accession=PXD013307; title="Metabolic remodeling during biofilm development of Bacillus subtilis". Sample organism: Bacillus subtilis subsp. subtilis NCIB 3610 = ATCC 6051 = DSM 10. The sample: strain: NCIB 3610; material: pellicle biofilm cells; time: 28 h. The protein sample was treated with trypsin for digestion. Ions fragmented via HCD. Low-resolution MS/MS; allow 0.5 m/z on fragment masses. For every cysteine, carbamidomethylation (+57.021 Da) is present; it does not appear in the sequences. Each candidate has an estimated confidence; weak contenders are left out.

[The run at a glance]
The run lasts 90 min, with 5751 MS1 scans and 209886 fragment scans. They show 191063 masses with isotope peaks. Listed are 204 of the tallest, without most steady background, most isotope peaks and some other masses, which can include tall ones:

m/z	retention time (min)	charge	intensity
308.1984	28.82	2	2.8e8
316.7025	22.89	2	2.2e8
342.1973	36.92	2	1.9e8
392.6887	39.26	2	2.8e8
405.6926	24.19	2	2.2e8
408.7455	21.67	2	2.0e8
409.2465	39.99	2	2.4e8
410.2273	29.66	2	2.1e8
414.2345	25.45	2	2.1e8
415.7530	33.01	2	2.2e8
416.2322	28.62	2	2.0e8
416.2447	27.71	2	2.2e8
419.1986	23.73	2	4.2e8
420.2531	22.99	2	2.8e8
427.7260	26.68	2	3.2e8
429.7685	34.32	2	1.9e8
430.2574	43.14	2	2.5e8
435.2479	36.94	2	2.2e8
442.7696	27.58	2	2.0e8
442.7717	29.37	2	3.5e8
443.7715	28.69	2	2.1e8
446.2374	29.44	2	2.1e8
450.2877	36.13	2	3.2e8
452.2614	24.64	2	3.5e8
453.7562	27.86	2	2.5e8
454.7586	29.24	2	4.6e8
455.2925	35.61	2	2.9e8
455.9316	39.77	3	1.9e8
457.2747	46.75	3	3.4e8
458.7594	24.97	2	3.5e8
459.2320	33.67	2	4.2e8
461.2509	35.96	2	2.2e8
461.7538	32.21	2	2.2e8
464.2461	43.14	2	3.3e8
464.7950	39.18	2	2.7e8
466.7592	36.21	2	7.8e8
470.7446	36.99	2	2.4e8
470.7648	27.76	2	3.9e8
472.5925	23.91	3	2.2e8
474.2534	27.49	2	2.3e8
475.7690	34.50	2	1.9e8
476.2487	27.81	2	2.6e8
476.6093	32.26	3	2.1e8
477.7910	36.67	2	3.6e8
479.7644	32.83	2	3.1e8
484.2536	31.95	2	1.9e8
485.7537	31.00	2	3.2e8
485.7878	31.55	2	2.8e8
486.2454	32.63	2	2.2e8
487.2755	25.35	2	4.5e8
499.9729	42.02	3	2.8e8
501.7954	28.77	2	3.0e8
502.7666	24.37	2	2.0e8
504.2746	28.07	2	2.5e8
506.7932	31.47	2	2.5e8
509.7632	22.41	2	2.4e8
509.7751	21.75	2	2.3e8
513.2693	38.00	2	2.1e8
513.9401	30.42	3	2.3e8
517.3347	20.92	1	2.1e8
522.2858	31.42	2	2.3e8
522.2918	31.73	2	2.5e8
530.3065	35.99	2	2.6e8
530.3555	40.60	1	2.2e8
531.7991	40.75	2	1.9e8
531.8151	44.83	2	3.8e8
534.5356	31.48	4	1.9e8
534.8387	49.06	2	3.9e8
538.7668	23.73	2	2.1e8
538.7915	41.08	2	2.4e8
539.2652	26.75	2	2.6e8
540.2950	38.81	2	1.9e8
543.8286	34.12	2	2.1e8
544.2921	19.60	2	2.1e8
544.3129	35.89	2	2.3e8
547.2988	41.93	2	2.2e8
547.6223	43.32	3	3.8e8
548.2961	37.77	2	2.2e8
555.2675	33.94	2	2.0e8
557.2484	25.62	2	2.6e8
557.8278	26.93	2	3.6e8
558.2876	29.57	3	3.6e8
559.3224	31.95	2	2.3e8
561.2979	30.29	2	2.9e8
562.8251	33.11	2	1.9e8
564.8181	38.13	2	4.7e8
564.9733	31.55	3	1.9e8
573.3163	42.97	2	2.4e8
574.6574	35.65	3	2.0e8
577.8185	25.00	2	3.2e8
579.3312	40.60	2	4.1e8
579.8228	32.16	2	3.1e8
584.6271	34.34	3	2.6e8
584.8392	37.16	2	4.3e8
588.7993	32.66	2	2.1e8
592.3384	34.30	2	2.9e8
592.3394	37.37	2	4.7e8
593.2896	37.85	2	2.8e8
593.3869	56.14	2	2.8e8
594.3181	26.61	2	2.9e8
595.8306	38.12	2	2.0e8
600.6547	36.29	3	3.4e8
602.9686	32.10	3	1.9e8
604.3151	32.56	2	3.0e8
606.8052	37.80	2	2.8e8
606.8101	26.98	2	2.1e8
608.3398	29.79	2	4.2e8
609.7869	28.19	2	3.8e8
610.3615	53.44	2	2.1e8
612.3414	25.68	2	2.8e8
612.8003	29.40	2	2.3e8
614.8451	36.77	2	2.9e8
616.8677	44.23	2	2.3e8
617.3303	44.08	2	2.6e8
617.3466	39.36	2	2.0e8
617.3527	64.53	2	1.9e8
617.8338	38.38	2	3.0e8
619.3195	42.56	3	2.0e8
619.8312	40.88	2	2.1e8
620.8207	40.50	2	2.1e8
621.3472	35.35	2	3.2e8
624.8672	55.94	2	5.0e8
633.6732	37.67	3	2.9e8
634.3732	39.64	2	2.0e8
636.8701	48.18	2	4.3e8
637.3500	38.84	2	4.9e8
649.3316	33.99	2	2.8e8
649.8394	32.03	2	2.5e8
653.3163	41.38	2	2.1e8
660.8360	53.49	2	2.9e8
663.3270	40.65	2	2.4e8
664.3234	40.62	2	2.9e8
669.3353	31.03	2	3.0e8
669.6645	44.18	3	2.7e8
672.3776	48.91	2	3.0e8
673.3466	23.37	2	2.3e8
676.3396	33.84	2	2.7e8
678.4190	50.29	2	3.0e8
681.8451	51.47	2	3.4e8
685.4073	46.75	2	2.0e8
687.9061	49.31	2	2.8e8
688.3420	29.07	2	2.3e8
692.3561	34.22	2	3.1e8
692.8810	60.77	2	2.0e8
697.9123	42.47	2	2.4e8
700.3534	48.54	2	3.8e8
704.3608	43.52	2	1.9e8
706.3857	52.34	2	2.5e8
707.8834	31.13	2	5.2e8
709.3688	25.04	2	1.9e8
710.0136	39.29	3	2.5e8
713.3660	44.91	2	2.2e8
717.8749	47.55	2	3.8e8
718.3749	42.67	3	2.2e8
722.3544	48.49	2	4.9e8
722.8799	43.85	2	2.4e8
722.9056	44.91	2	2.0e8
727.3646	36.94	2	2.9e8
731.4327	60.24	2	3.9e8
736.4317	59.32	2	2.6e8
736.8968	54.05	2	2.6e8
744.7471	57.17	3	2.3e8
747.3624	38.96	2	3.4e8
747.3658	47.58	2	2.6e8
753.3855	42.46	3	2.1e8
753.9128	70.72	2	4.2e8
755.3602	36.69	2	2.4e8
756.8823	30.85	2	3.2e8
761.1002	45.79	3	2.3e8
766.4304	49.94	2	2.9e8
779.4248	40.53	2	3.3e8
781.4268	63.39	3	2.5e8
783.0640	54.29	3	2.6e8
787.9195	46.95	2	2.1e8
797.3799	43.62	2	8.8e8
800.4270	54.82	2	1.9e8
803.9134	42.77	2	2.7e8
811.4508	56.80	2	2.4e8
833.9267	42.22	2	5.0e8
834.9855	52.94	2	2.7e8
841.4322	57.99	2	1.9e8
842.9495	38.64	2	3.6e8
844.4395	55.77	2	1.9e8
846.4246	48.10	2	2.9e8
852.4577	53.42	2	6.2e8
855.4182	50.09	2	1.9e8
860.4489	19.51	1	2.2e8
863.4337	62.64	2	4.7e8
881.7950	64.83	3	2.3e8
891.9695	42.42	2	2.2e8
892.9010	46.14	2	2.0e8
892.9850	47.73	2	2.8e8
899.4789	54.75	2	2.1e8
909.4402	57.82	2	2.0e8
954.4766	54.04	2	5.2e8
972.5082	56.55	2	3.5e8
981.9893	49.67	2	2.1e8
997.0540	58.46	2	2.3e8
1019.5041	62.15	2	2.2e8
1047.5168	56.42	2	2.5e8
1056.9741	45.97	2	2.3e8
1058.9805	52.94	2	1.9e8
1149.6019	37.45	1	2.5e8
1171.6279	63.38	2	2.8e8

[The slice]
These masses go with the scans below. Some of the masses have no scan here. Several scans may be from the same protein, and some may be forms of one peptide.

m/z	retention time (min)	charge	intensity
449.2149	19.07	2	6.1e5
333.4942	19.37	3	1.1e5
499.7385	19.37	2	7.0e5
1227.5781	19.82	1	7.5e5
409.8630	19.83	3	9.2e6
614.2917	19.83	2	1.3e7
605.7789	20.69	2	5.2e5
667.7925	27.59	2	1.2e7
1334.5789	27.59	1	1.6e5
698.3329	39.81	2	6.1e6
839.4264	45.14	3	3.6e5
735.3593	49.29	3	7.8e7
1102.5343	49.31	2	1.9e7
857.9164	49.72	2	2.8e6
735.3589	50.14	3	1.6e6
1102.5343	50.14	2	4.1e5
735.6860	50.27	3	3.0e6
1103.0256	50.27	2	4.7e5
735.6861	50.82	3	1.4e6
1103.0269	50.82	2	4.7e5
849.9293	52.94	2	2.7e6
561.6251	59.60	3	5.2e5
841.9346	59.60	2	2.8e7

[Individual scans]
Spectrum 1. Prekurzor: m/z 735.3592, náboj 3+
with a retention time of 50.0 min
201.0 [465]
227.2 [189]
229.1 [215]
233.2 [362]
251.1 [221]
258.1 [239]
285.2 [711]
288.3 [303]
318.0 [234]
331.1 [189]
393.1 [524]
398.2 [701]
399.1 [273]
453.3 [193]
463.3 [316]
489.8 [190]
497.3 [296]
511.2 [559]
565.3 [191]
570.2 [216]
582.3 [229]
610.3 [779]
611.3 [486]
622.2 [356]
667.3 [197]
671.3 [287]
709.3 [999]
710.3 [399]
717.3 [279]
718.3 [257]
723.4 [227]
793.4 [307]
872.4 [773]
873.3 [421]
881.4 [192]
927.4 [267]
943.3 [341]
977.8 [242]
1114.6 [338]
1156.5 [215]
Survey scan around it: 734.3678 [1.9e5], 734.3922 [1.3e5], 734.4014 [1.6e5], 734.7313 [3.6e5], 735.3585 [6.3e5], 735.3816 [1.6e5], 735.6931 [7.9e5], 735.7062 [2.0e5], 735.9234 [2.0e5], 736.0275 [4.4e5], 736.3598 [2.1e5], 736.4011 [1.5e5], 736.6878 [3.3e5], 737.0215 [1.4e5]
Candidates, best first:
- FHLLVPYGYGNAYSNDAFR, high
Source protein: Uncharacterized protein YybN (yybN, P37490)
Ion assignments: 709.3 (y6); 610.3 (b5); 872.4 (y7); 285.2 (b2); 398.2 (b3); 511.2 (b4); 393.1 (y3); 873.3 (y7 isotope); 710.3 (y6 isotope); 622.2 (y5); 943.3 (y8); 1114.6 (y10); 927.4 (b8); 582.3 (a5); 667.3 (b12++); 565.3 (b10-H2O++)

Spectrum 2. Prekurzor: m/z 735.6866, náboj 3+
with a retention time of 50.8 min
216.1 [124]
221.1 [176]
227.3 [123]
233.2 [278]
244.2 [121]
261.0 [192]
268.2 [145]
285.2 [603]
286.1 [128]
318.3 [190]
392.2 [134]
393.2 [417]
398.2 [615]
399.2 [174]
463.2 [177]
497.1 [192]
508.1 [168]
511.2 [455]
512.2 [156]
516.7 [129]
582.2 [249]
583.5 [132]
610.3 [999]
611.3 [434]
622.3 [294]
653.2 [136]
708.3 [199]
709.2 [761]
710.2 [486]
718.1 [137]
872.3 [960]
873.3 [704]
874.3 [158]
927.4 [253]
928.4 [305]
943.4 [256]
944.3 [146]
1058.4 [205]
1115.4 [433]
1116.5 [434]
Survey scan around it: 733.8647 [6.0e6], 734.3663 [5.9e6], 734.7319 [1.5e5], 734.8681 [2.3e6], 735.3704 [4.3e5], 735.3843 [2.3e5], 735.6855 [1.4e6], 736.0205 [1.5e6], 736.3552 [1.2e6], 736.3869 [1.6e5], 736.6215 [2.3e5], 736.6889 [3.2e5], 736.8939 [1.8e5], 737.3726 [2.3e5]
Relative to scan 1, the neutral mass is about 0.98 Da heavier. The peaks in common include that scan's b4, b5, b8, y3, y5, y6, y7 and y8.
Candidates, best first:
- FHLLVPYGYGN[+0.9840]AYSNDAFR, medium
- FHLLVPYGYGNAYSN[+0.9840]DAFR, very low
Same sequence; the site is what is uncertain.
Source protein: Uncharacterized protein YybN (yybN, P37490)
Ion assignments for the leading candidate: 610.3 (b5); 872.3 (y7); 709.2 (y6); 398.2 (b3); 285.2 (b2); 511.2 (b4); 611.3 (b5 isotope); 1115.4 (y10); 393.2 (y3); 622.3 (y5); 943.4 (y8); 927.4 (b8); 1058.4 (y9); 399.2 (b3 isotope); 508.1 (y4); 512.2 (b4 isotope); 944.3 (y8 isotope)

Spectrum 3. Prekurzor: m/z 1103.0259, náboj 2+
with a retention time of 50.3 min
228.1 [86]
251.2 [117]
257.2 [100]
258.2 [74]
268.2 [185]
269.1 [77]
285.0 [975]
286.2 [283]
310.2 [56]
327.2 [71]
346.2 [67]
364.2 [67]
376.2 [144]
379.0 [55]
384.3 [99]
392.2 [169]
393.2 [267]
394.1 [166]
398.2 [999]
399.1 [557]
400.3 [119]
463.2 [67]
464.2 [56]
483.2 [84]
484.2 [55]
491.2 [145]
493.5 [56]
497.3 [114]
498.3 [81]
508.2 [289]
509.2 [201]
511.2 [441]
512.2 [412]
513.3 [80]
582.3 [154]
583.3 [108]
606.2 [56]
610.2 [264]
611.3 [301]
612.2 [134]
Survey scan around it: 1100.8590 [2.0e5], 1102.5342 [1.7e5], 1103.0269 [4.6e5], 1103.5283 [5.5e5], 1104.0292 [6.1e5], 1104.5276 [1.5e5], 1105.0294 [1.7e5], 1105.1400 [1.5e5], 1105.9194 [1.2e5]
Against scan 1, the neutral mass is about 0.98 Da heavier. The peaks in common include scan 1's b2, b3, b4, b5 and y3.
Candidates, best first:
- FHLLVPYGYGNAYSN[+0.9840]DAFR, medium
- FHLLVPYGYGN[+0.9840]AYSNDAFR, very low
Same sequence; the site is what is uncertain.
Source protein: Uncharacterized protein YybN (yybN, P37490)
Ion assignments for the leading candidate: 398.2 (b3); 285.0 (b2); 511.2 (b4); 508.2 (y4); 393.2 (y3); 610.2 (b5); 582.3 (a5); 257.2 (a2); 483.2 (a4); 606.2 (y5-NH3)

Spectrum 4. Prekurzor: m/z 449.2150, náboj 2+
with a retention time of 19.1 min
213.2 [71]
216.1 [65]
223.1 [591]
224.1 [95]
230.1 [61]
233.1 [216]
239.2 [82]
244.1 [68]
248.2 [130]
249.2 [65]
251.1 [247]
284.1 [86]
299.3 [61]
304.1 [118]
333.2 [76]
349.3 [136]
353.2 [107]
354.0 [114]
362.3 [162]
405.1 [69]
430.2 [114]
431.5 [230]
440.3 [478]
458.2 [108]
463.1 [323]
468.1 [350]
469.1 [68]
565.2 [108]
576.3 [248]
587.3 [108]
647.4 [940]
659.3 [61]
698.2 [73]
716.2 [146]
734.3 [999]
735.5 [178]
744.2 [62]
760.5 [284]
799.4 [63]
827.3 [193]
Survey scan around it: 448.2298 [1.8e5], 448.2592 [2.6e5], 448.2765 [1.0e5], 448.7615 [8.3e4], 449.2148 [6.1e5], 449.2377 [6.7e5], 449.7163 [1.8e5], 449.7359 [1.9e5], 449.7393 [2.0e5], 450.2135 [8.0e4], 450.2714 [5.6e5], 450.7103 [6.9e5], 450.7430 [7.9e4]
Candidates, best first:
- HTDNPWK, fairly high
Source protein: Uncharacterized protein YybN (yybN, P37490)
Ion assignments: 734.3 (b6-NH3); 440.3 (parent-H2O++); 468.1 (b4); 760.5 (y6); 735.5 (b6-NH3 isotope); 430.2 (y3); 354.0 (b3); 565.2 (b5); 239.2 (b2); 333.2 (y2); 469.1 (b4 isotope); 659.3 (y5)

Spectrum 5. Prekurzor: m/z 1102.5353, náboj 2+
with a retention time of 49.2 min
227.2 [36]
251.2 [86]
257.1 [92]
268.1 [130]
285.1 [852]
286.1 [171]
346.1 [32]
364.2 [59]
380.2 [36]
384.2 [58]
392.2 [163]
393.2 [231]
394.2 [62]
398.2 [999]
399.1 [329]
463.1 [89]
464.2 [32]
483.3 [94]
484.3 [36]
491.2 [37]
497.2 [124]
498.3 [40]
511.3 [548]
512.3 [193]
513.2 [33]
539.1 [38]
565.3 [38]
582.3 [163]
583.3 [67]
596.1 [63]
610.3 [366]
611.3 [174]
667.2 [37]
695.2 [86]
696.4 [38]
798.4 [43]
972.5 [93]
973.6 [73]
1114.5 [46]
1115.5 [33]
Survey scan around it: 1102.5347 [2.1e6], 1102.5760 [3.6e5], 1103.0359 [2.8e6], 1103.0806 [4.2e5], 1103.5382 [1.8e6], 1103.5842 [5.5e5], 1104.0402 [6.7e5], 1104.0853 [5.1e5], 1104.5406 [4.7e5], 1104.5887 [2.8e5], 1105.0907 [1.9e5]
Same neutral mass as scan 1, in a different charge state. Recurring here: that scan's b2, b3, b4, b5, y3 and y10.
Candidates, best first:
- FHLLVPYGYGNAYSNDAFR, fairly high
Source protein: Uncharacterized protein YybN (yybN, P37490)
Ion assignments: 398.2 (b3); 285.1 (b2); 511.3 (b4); 610.3 (b5); 399.1 (b3 isotope); 393.2 (y3); 512.3 (b4 isotope); 611.3 (b5 isotope); 582.3 (a5); 268.1 (b2-NH3); 483.3 (a4); 257.1 (a2); 394.2 (y3 isotope); 1114.5 (y10); 491.2 (y4-NH3); 380.2 (b3-H2O); 1115.5 (y10 isotope)

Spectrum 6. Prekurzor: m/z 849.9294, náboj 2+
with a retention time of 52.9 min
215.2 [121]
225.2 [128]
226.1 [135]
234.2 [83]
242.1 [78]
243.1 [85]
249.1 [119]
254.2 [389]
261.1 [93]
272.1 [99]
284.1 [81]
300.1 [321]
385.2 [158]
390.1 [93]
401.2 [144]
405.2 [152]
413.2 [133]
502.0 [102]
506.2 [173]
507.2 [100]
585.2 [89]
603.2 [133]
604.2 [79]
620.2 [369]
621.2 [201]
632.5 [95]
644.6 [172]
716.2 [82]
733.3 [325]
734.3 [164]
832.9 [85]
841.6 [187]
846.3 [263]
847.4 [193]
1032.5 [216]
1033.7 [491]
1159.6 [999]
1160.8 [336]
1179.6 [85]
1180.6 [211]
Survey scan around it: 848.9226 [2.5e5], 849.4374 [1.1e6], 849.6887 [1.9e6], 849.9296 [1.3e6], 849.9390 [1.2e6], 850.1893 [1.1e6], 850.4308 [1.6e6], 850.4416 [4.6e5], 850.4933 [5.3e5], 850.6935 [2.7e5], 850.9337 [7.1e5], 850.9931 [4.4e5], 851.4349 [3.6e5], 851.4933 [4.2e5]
Candidates, best first:
- GTIM[+15.9949]TFWLINTGNSK, high
Source protein: Uncharacterized protein YybN (yybN, P37490)
Ion assignments: 254.2 (b3-H2O); 620.2 (y6); 733.3 (y7); 846.3 (y8); 1032.5 (y9); 506.2 (y5); 734.3 (y7 isotope); 405.2 (y4); 401.2 (b4-H2O); 603.2 (y6-NH3); 272.1 (b3); 1179.6 (y10); 234.2 (y2); 716.2 (y7-NH3)

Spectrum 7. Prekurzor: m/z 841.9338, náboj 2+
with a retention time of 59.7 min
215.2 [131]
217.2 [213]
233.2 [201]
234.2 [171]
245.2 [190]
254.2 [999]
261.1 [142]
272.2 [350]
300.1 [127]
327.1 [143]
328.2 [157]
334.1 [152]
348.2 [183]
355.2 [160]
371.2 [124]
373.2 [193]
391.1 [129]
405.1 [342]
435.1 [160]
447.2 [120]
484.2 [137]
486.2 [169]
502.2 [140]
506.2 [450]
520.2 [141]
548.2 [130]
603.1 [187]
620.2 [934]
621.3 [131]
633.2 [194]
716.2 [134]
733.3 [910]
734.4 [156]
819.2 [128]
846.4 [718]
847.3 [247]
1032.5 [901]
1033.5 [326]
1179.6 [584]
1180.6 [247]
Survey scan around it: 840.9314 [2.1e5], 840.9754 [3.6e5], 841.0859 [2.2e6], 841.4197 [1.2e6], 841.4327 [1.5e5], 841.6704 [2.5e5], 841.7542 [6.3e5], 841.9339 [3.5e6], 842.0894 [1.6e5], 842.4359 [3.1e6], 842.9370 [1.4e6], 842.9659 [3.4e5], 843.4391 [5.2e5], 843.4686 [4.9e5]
Against scan 6, this peptide measures about 15.99 Da lighter. Shared peaks include that scan's b3, y4, y5, y6, y7, y8, y9 and y10.
Candidates, best first:
- GTIMTFWLINTGNSK, high
Source protein: Uncharacterized protein YybN (yybN, P37490)
Ion assignments: 254.2 (b3-H2O); 620.2 (y6); 733.3 (y7); 1032.5 (y9); 846.4 (y8); 1179.6 (y10); 506.2 (y5); 272.2 (b3); 405.1 (y4); 1033.5 (y9 isotope); 847.3 (y8 isotope); 1180.6 (y10 isotope); 217.2 (y2-NH3); 633.2 (b6-H2O); 603.1 (y6-NH3); 348.2 (y3); 486.2 (b5-H2O); 734.4 (y7 isotope); 716.2 (y7-NH3); 621.3 (y6 isotope)

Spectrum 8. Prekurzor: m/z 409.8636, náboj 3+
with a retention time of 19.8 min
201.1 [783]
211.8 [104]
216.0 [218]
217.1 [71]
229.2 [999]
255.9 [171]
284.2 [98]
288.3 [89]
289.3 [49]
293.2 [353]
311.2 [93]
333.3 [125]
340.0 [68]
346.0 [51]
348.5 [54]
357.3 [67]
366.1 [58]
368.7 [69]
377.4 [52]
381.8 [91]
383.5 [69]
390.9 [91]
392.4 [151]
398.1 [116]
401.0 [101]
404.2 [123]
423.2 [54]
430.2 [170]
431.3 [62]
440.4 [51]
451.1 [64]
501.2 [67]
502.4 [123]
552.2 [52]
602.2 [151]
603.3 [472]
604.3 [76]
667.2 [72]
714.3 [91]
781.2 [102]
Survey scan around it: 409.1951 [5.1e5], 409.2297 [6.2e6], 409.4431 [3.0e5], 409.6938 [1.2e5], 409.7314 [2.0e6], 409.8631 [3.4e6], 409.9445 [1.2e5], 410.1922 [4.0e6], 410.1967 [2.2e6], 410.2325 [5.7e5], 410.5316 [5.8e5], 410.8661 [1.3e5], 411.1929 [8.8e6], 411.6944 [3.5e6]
Candidates, best first:
- QTTHTDNPWK, low
Source protein: Uncharacterized protein YybN (yybN, P37490), if the peptide is right
Ion assignments: 216.0 (y3++); 430.2 (y3); 333.3 (y2); 404.2 (parent-H2O+++); 390.9 (b7-H2O++); 431.3 (y3 isotope)

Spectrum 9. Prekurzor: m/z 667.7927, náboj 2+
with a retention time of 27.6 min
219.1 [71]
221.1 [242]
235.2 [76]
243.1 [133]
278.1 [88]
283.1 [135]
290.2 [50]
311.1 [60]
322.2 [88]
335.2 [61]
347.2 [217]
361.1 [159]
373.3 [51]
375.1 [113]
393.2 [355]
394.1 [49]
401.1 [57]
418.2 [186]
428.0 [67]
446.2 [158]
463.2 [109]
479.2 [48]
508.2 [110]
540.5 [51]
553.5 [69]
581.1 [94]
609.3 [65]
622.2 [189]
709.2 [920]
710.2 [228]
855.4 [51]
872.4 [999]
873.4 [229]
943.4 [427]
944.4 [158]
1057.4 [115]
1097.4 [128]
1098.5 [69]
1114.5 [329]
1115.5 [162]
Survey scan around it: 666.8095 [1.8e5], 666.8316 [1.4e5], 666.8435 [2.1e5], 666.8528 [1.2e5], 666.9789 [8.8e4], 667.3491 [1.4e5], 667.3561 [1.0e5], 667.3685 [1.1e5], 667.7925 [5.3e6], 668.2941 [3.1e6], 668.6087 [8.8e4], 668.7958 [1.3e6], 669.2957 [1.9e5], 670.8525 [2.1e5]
Compared with scan 1, this peptide measures about 869.48 Da lighter. Shared peaks include that scan's y3, y5, y6, y7, y8 and y10.
Candidates, best first:
- GYGNAYSNDAFR, high
Source protein: Uncharacterized protein YybN (yybN, P37490)
Ion assignments: 872.4 (y7); 709.2 (y6); 943.4 (y8); 393.2 (y3); 1114.5 (y10); 221.1 (b2); 873.4 (y7 isotope); 710.2 (y6 isotope); 622.2 (y5); 1115.5 (y10 isotope); 944.4 (y8 isotope); 446.2 (b5-NH3); 1097.4 (y10-NH3); 1057.4 (y9); 375.1 (b4-NH3 or y3-H2O); 508.2 (y4); 463.2 (b5); 322.2 (y2); 278.1 (b3); 1098.5 (y10-NH3 isotope); 609.3 (b6-NH3); 855.4 (y7-NH3); 394.1 (y3 isotope)

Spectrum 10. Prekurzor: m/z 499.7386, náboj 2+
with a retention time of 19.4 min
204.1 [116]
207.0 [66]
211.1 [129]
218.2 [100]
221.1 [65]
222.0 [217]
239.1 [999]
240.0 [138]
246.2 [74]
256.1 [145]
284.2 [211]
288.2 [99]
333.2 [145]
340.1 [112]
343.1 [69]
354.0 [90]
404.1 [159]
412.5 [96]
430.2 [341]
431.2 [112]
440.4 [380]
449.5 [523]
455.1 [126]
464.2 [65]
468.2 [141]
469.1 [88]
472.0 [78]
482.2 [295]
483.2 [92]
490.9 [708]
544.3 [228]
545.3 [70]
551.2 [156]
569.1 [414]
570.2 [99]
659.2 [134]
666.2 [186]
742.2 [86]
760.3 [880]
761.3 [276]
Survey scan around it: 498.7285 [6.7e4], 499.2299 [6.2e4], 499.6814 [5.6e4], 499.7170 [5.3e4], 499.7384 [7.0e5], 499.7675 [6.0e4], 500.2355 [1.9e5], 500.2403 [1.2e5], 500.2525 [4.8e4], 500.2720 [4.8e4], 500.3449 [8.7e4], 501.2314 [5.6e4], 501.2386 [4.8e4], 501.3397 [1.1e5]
Relative to scan 4, the neutral mass is about 101.05 Da heavier. Recurring here: that scan's y2, y3, y5 and y6. Shifted by that mass: that scan's b2 to 340.1 (b3 here), b3 to 455.1 (b4 here), b4 to 569.1 (b5 here), b5 to 666.2 (b6 here).
Candidates, best first:
- THTDNPWK, high
Source protein: Uncharacterized protein YybN (yybN, P37490)
Ion assignments: 239.1 (b2); 760.3 (y6); 490.9 (parent-H2O++); 449.5 (y7++); 569.1 (b5); 430.2 (y3); 761.3 (y6 isotope); 544.3 (y4); 666.2 (b6); 551.2 (b5-H2O); 333.2 (y2); 659.2 (y5); 211.1 (a2); 455.1 (b4); 431.2 (y3 isotope); 340.1 (b3); 570.2 (b5 isotope); 545.3 (y4 isotope); 221.1 (b2-H2O)

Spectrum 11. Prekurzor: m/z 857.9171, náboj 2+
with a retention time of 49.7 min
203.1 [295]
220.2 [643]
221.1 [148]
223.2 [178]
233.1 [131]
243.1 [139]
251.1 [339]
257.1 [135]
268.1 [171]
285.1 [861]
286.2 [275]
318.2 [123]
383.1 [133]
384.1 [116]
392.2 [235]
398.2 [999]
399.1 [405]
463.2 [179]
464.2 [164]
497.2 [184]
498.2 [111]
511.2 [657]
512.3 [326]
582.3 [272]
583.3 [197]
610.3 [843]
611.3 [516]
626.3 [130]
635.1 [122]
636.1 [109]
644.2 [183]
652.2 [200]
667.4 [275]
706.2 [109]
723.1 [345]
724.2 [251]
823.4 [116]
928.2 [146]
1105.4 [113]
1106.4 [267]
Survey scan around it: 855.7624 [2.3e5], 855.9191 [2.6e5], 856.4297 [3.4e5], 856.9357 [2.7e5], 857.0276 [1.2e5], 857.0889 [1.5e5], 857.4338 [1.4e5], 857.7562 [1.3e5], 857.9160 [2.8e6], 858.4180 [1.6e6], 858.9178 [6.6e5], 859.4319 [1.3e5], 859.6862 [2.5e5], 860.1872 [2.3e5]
Against scan 1, the neutral mass is about 489.24 Da lighter. Shared peaks include that scan's b2, b3, b4 and b5. Moved by the same mass: scan 1's y6 to 220.2 (y2 here), y7 to 383.1 (y3 here).
Candidates, best first:
- FHLLVPYGYGNAYSN, high
Source protein: Uncharacterized protein YybN (yybN, P37490)
Ion assignments: 398.2 (b3); 285.1 (b2); 610.3 (b5); 511.2 (b4); 220.2 (y2); 582.3 (a5); 268.1 (b2-NH3); 257.1 (a2); 383.1 (y3); 1105.4 (y10)

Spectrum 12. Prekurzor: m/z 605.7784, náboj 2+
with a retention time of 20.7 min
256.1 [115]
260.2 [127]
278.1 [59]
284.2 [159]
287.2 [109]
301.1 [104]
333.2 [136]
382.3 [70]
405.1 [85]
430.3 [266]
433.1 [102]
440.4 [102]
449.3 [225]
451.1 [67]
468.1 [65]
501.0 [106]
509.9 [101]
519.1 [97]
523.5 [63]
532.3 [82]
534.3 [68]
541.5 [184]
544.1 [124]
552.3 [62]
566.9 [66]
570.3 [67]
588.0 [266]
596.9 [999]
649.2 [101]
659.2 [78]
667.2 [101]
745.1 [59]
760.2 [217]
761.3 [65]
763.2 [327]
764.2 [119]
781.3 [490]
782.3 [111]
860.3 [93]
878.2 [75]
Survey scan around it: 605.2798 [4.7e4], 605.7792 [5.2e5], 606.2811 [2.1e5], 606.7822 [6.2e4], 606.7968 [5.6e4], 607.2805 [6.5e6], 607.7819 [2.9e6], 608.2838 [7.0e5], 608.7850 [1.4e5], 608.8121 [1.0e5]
Compared with scan 10, the neutral mass is about 212.08 Da heavier. Recurring here: scan 10's y2, y3, y4, y5, y6 and y7++. Shifted by that mass: that scan's b2 to 451.1 (b4 here), b3 to 552.3 (b5 here), b4 to 667.2 (b6 here), b5 to 781.3 (b7 here), b6 to 878.2 (b8 here).
Candidates, best first:
- [-17.0265]-QTTHTDNPWK, high
Source protein: Uncharacterized protein YybN (yybN, P37490)
Ion assignments: 596.9 (parent-H2O++); 781.3 (b7); 763.2 (b7-H2O); 430.3 (y3); 449.3 (y7++); 760.2 (y6); 333.2 (y2); 544.1 (y4); 782.3 (b7 isotope); 433.1 (b4-H2O); 649.2 (b6-H2O); 667.2 (b6); 860.3 (b8-H2O); 659.2 (y5); 878.2 (b8); 534.3 (b5-H2O); 451.1 (b4); 761.3 (y6 isotope); 552.3 (b5)

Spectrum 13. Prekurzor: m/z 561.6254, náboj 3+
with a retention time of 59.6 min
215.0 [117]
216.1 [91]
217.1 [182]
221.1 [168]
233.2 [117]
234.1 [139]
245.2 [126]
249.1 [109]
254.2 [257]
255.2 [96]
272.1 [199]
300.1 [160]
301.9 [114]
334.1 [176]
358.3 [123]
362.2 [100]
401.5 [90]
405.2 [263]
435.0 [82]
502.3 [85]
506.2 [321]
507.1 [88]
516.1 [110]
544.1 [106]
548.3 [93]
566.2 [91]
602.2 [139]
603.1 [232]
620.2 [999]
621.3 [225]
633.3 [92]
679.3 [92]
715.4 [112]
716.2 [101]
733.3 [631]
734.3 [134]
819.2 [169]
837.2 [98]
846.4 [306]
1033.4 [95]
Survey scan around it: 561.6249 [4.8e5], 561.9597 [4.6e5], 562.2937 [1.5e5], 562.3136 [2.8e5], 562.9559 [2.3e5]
The same neutral mass as scan 7, in a different charge state and at about the same time. The peaks in common include scan 7's b3, y4, y5, y6, y7 and y8.
Candidates, best first:
- GTIMTFWLINTGNSK, high
Source protein: Uncharacterized protein YybN (yybN, P37490)
Ion assignments: 620.2 (y6); 733.3 (y7); 506.2 (y5); 846.4 (y8); 405.2 (y4); 621.3 (y6 isotope); 272.1 (b3); 217.1 (y2-NH3); 602.2 (y6-H2O); 234.1 (y2); 734.3 (y7 isotope); 358.3 (y7-H2O++); 715.4 (y7-H2O); 837.2 (b7); 633.3 (b6-H2O); 507.1 (y5 isotope)

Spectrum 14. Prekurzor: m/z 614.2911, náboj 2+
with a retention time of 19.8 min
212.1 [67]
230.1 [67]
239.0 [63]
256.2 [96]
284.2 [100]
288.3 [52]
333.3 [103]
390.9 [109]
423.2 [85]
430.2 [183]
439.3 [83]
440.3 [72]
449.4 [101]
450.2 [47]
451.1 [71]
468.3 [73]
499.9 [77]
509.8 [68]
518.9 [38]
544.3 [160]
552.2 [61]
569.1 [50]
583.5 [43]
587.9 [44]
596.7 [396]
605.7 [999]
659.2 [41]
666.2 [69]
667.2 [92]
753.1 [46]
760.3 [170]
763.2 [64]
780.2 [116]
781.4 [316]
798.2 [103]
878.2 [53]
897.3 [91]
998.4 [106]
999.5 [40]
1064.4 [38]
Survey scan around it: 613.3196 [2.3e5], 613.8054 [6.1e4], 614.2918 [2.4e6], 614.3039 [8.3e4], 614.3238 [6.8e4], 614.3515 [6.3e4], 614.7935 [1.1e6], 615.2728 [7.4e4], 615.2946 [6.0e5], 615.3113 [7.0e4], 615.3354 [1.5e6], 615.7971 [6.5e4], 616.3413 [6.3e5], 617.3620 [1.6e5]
Relative to scan 12, the neutral mass is about 17.03 Da heavier. The peaks in common include scan 12's y2, y3, y4, y5, y6 and y7++. Shifted by that mass: scan 12's b4 to 468.3, b5 to 569.1, b7 to 798.2.
Candidates, best first:
- QTTHTDNPWK, high
Source protein: Uncharacterized protein YybN (yybN, P37490)
Ion assignments: 605.7 (parent-H2O++); 781.4 (b7-NH3); 430.2 (y3); 760.3 (y6); 544.3 (y4); 780.2 (b7-H2O); 998.4 (y8); 333.3 (y2); 798.2 (b7); 449.4 (y7++); 667.2 (b6-NH3); 897.3 (y7); 499.9 (y8++); 468.3 (b4); 451.1 (b4-NH3); 666.2 (b6-H2O); 212.1 (b2-H2O); 230.1 (b2); 552.2 (b5-NH3); 878.2 (b8-NH3); 569.1 (b5); 659.2 (y5); 999.5 (y8 isotope); 1064.4 (b9-NH3)

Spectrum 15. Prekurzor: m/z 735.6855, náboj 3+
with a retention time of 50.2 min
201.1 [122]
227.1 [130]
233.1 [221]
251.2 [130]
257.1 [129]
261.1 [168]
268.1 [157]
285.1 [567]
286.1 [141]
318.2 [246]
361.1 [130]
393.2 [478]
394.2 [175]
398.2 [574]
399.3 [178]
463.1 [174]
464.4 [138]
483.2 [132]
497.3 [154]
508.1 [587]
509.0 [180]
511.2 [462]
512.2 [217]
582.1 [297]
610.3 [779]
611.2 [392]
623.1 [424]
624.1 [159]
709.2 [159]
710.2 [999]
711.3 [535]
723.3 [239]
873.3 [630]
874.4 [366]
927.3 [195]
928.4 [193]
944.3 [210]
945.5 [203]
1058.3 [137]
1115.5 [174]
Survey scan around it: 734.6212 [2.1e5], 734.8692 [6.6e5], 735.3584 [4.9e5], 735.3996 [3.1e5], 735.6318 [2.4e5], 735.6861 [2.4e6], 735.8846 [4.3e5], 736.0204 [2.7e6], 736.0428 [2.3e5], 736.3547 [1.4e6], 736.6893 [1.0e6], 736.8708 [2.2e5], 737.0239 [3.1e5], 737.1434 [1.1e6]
Against scan 5, the neutral mass is about 0.98 Da heavier. Shared peaks include scan 5's b2, b3, b4, b5 and y3.
Candidates, best first:
- FHLLVPYGYGNAYSN[+0.9840]DAFR, fairly high
Source protein: Uncharacterized protein YybN (yybN, P37490)
Ion assignments: 710.2 (y6); 610.3 (b5); 873.3 (y7); 508.1 (y4); 398.2 (b3); 285.1 (b2); 711.3 (y6 isotope); 393.2 (y3); 511.2 (b4); 623.1 (y5); 611.2 (b5 isotope); 874.4 (y7 isotope); 944.3 (y8); 927.3 (b8 or y8-NH3); 509.0 (y4 isotope); 399.3 (b3 isotope); 394.2 (y3 isotope); 1115.5 (y10); 624.1 (y5 isotope); 1058.3 (y9); 483.2 (a4); 257.1 (a2)

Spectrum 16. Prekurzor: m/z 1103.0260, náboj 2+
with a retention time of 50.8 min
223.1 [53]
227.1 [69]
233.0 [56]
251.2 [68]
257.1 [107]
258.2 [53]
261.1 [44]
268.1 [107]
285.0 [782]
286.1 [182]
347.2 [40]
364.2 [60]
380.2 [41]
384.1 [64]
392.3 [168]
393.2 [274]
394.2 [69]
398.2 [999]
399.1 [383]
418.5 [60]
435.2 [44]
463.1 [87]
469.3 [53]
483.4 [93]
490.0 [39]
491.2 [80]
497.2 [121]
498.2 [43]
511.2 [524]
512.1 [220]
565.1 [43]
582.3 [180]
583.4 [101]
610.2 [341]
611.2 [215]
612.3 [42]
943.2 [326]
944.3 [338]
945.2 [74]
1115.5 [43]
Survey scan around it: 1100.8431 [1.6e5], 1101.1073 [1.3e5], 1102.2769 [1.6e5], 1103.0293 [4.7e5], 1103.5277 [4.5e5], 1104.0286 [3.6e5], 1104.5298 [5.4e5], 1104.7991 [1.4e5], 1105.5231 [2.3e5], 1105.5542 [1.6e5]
Candidates, best first:
- FHLLVPYGYGN[+0.9840]AYSNDAFR, low
- FHLLVPYGYGNAYSN[+0.9840]DAFR, very low
Same sequence; the site is what is uncertain.
Source protein: Uncharacterized protein YybN (yybN, P37490)
Ion assignments for the leading candidate: 398.2 (b3); 285.0 (b2); 511.2 (b4); 399.1 (b3 isotope); 610.2 (b5); 943.2 (y8); 393.2 (y3); 512.1 (b4 isotope); 582.3 (a5); 257.1 (a2); 483.4 (a4); 491.2 (y4-NH3); 394.2 (y3 isotope); 1115.5 (y10); 380.2 (b3-H2O)

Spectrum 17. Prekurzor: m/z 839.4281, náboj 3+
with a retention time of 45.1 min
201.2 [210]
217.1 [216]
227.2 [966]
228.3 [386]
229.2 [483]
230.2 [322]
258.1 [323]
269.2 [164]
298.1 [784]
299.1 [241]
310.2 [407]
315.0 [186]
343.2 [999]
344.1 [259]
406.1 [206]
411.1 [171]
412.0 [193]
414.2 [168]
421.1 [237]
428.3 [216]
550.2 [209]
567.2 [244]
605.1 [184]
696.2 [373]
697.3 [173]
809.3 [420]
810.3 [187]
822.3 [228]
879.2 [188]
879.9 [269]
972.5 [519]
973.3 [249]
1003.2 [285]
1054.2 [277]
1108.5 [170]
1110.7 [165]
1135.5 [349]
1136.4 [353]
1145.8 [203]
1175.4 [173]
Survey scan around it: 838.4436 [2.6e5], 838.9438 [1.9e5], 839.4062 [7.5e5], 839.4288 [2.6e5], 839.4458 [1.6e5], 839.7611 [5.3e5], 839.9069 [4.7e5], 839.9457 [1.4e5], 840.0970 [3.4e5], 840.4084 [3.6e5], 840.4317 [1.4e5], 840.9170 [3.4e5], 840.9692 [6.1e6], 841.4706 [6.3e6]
Candidates, best first:
- LLAITSCPNGIAHTYMAAENLQK, low
Source protein: PTS system mannose-specific EIIBCA component (manP, O31645), if the peptide is right
Ion assignments: 227.2 (b2); 298.1 (b3); 1003.2 (y18++); 879.9 (y16++); 1145.8 (y21++); 411.1 (b4)

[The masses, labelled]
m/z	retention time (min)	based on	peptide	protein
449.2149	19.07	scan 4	HTDNPWK	yybN
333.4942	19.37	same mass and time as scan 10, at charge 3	THTDNPWK	yybN
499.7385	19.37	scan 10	THTDNPWK	yybN
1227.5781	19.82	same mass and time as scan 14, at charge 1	QTTHTDNPWK	yybN
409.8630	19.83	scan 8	QTTHTDNPWK (uncertain)	yybN, if the peptide is right
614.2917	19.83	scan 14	QTTHTDNPWK	yybN
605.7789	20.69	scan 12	[-17.0265]-QTTHTDNPWK	yybN
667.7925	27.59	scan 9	GYGNAYSNDAFR	yybN
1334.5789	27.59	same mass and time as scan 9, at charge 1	GYGNAYSNDAFR	yybN
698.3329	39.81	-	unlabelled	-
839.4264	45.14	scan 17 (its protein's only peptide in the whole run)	LLAITSCPNGIAHTYMAAENLQK (uncertain)	manP, if the peptide is right (rests on one peptide)
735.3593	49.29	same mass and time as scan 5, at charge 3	FHLLVPYGYGNAYSNDAFR	yybN
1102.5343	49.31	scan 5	FHLLVPYGYGNAYSNDAFR	yybN
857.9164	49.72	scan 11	FHLLVPYGYGNAYSN	yybN
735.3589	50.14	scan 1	FHLLVPYGYGNAYSNDAFR	yybN
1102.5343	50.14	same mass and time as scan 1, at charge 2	FHLLVPYGYGNAYSNDAFR	yybN
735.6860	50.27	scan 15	FHLLVPYGYGNAYSN[+0.9840]DAFR	yybN
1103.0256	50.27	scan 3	FHLLVPYGYGNAYSN[+0.9840]DAFR (site uncertain)	yybN
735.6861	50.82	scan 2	FHLLVPYGYGN[+0.9840]AYSNDAFR (site uncertain)	yybN
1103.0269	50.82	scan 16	FHLLVPYGYGN[+0.9840]AYSNDAFR (site uncertain)	yybN
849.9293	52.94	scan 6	GTIM[+15.9949]TFWLINTGNSK	yybN
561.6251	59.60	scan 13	GTIMTFWLINTGNSK	yybN
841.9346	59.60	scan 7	GTIMTFWLINTGNSK	yybN

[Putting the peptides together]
- Scans 1, 2, 3, 4, 5, 6, 7, 9, 10, 11, 12, 13, 14, 15 and 16: 7 peptides of Uncharacterized protein YybN (yybN, P37490). These scans cover residues 37-65 and 76-90 of its 145 residues. Scan 8 may belong here too.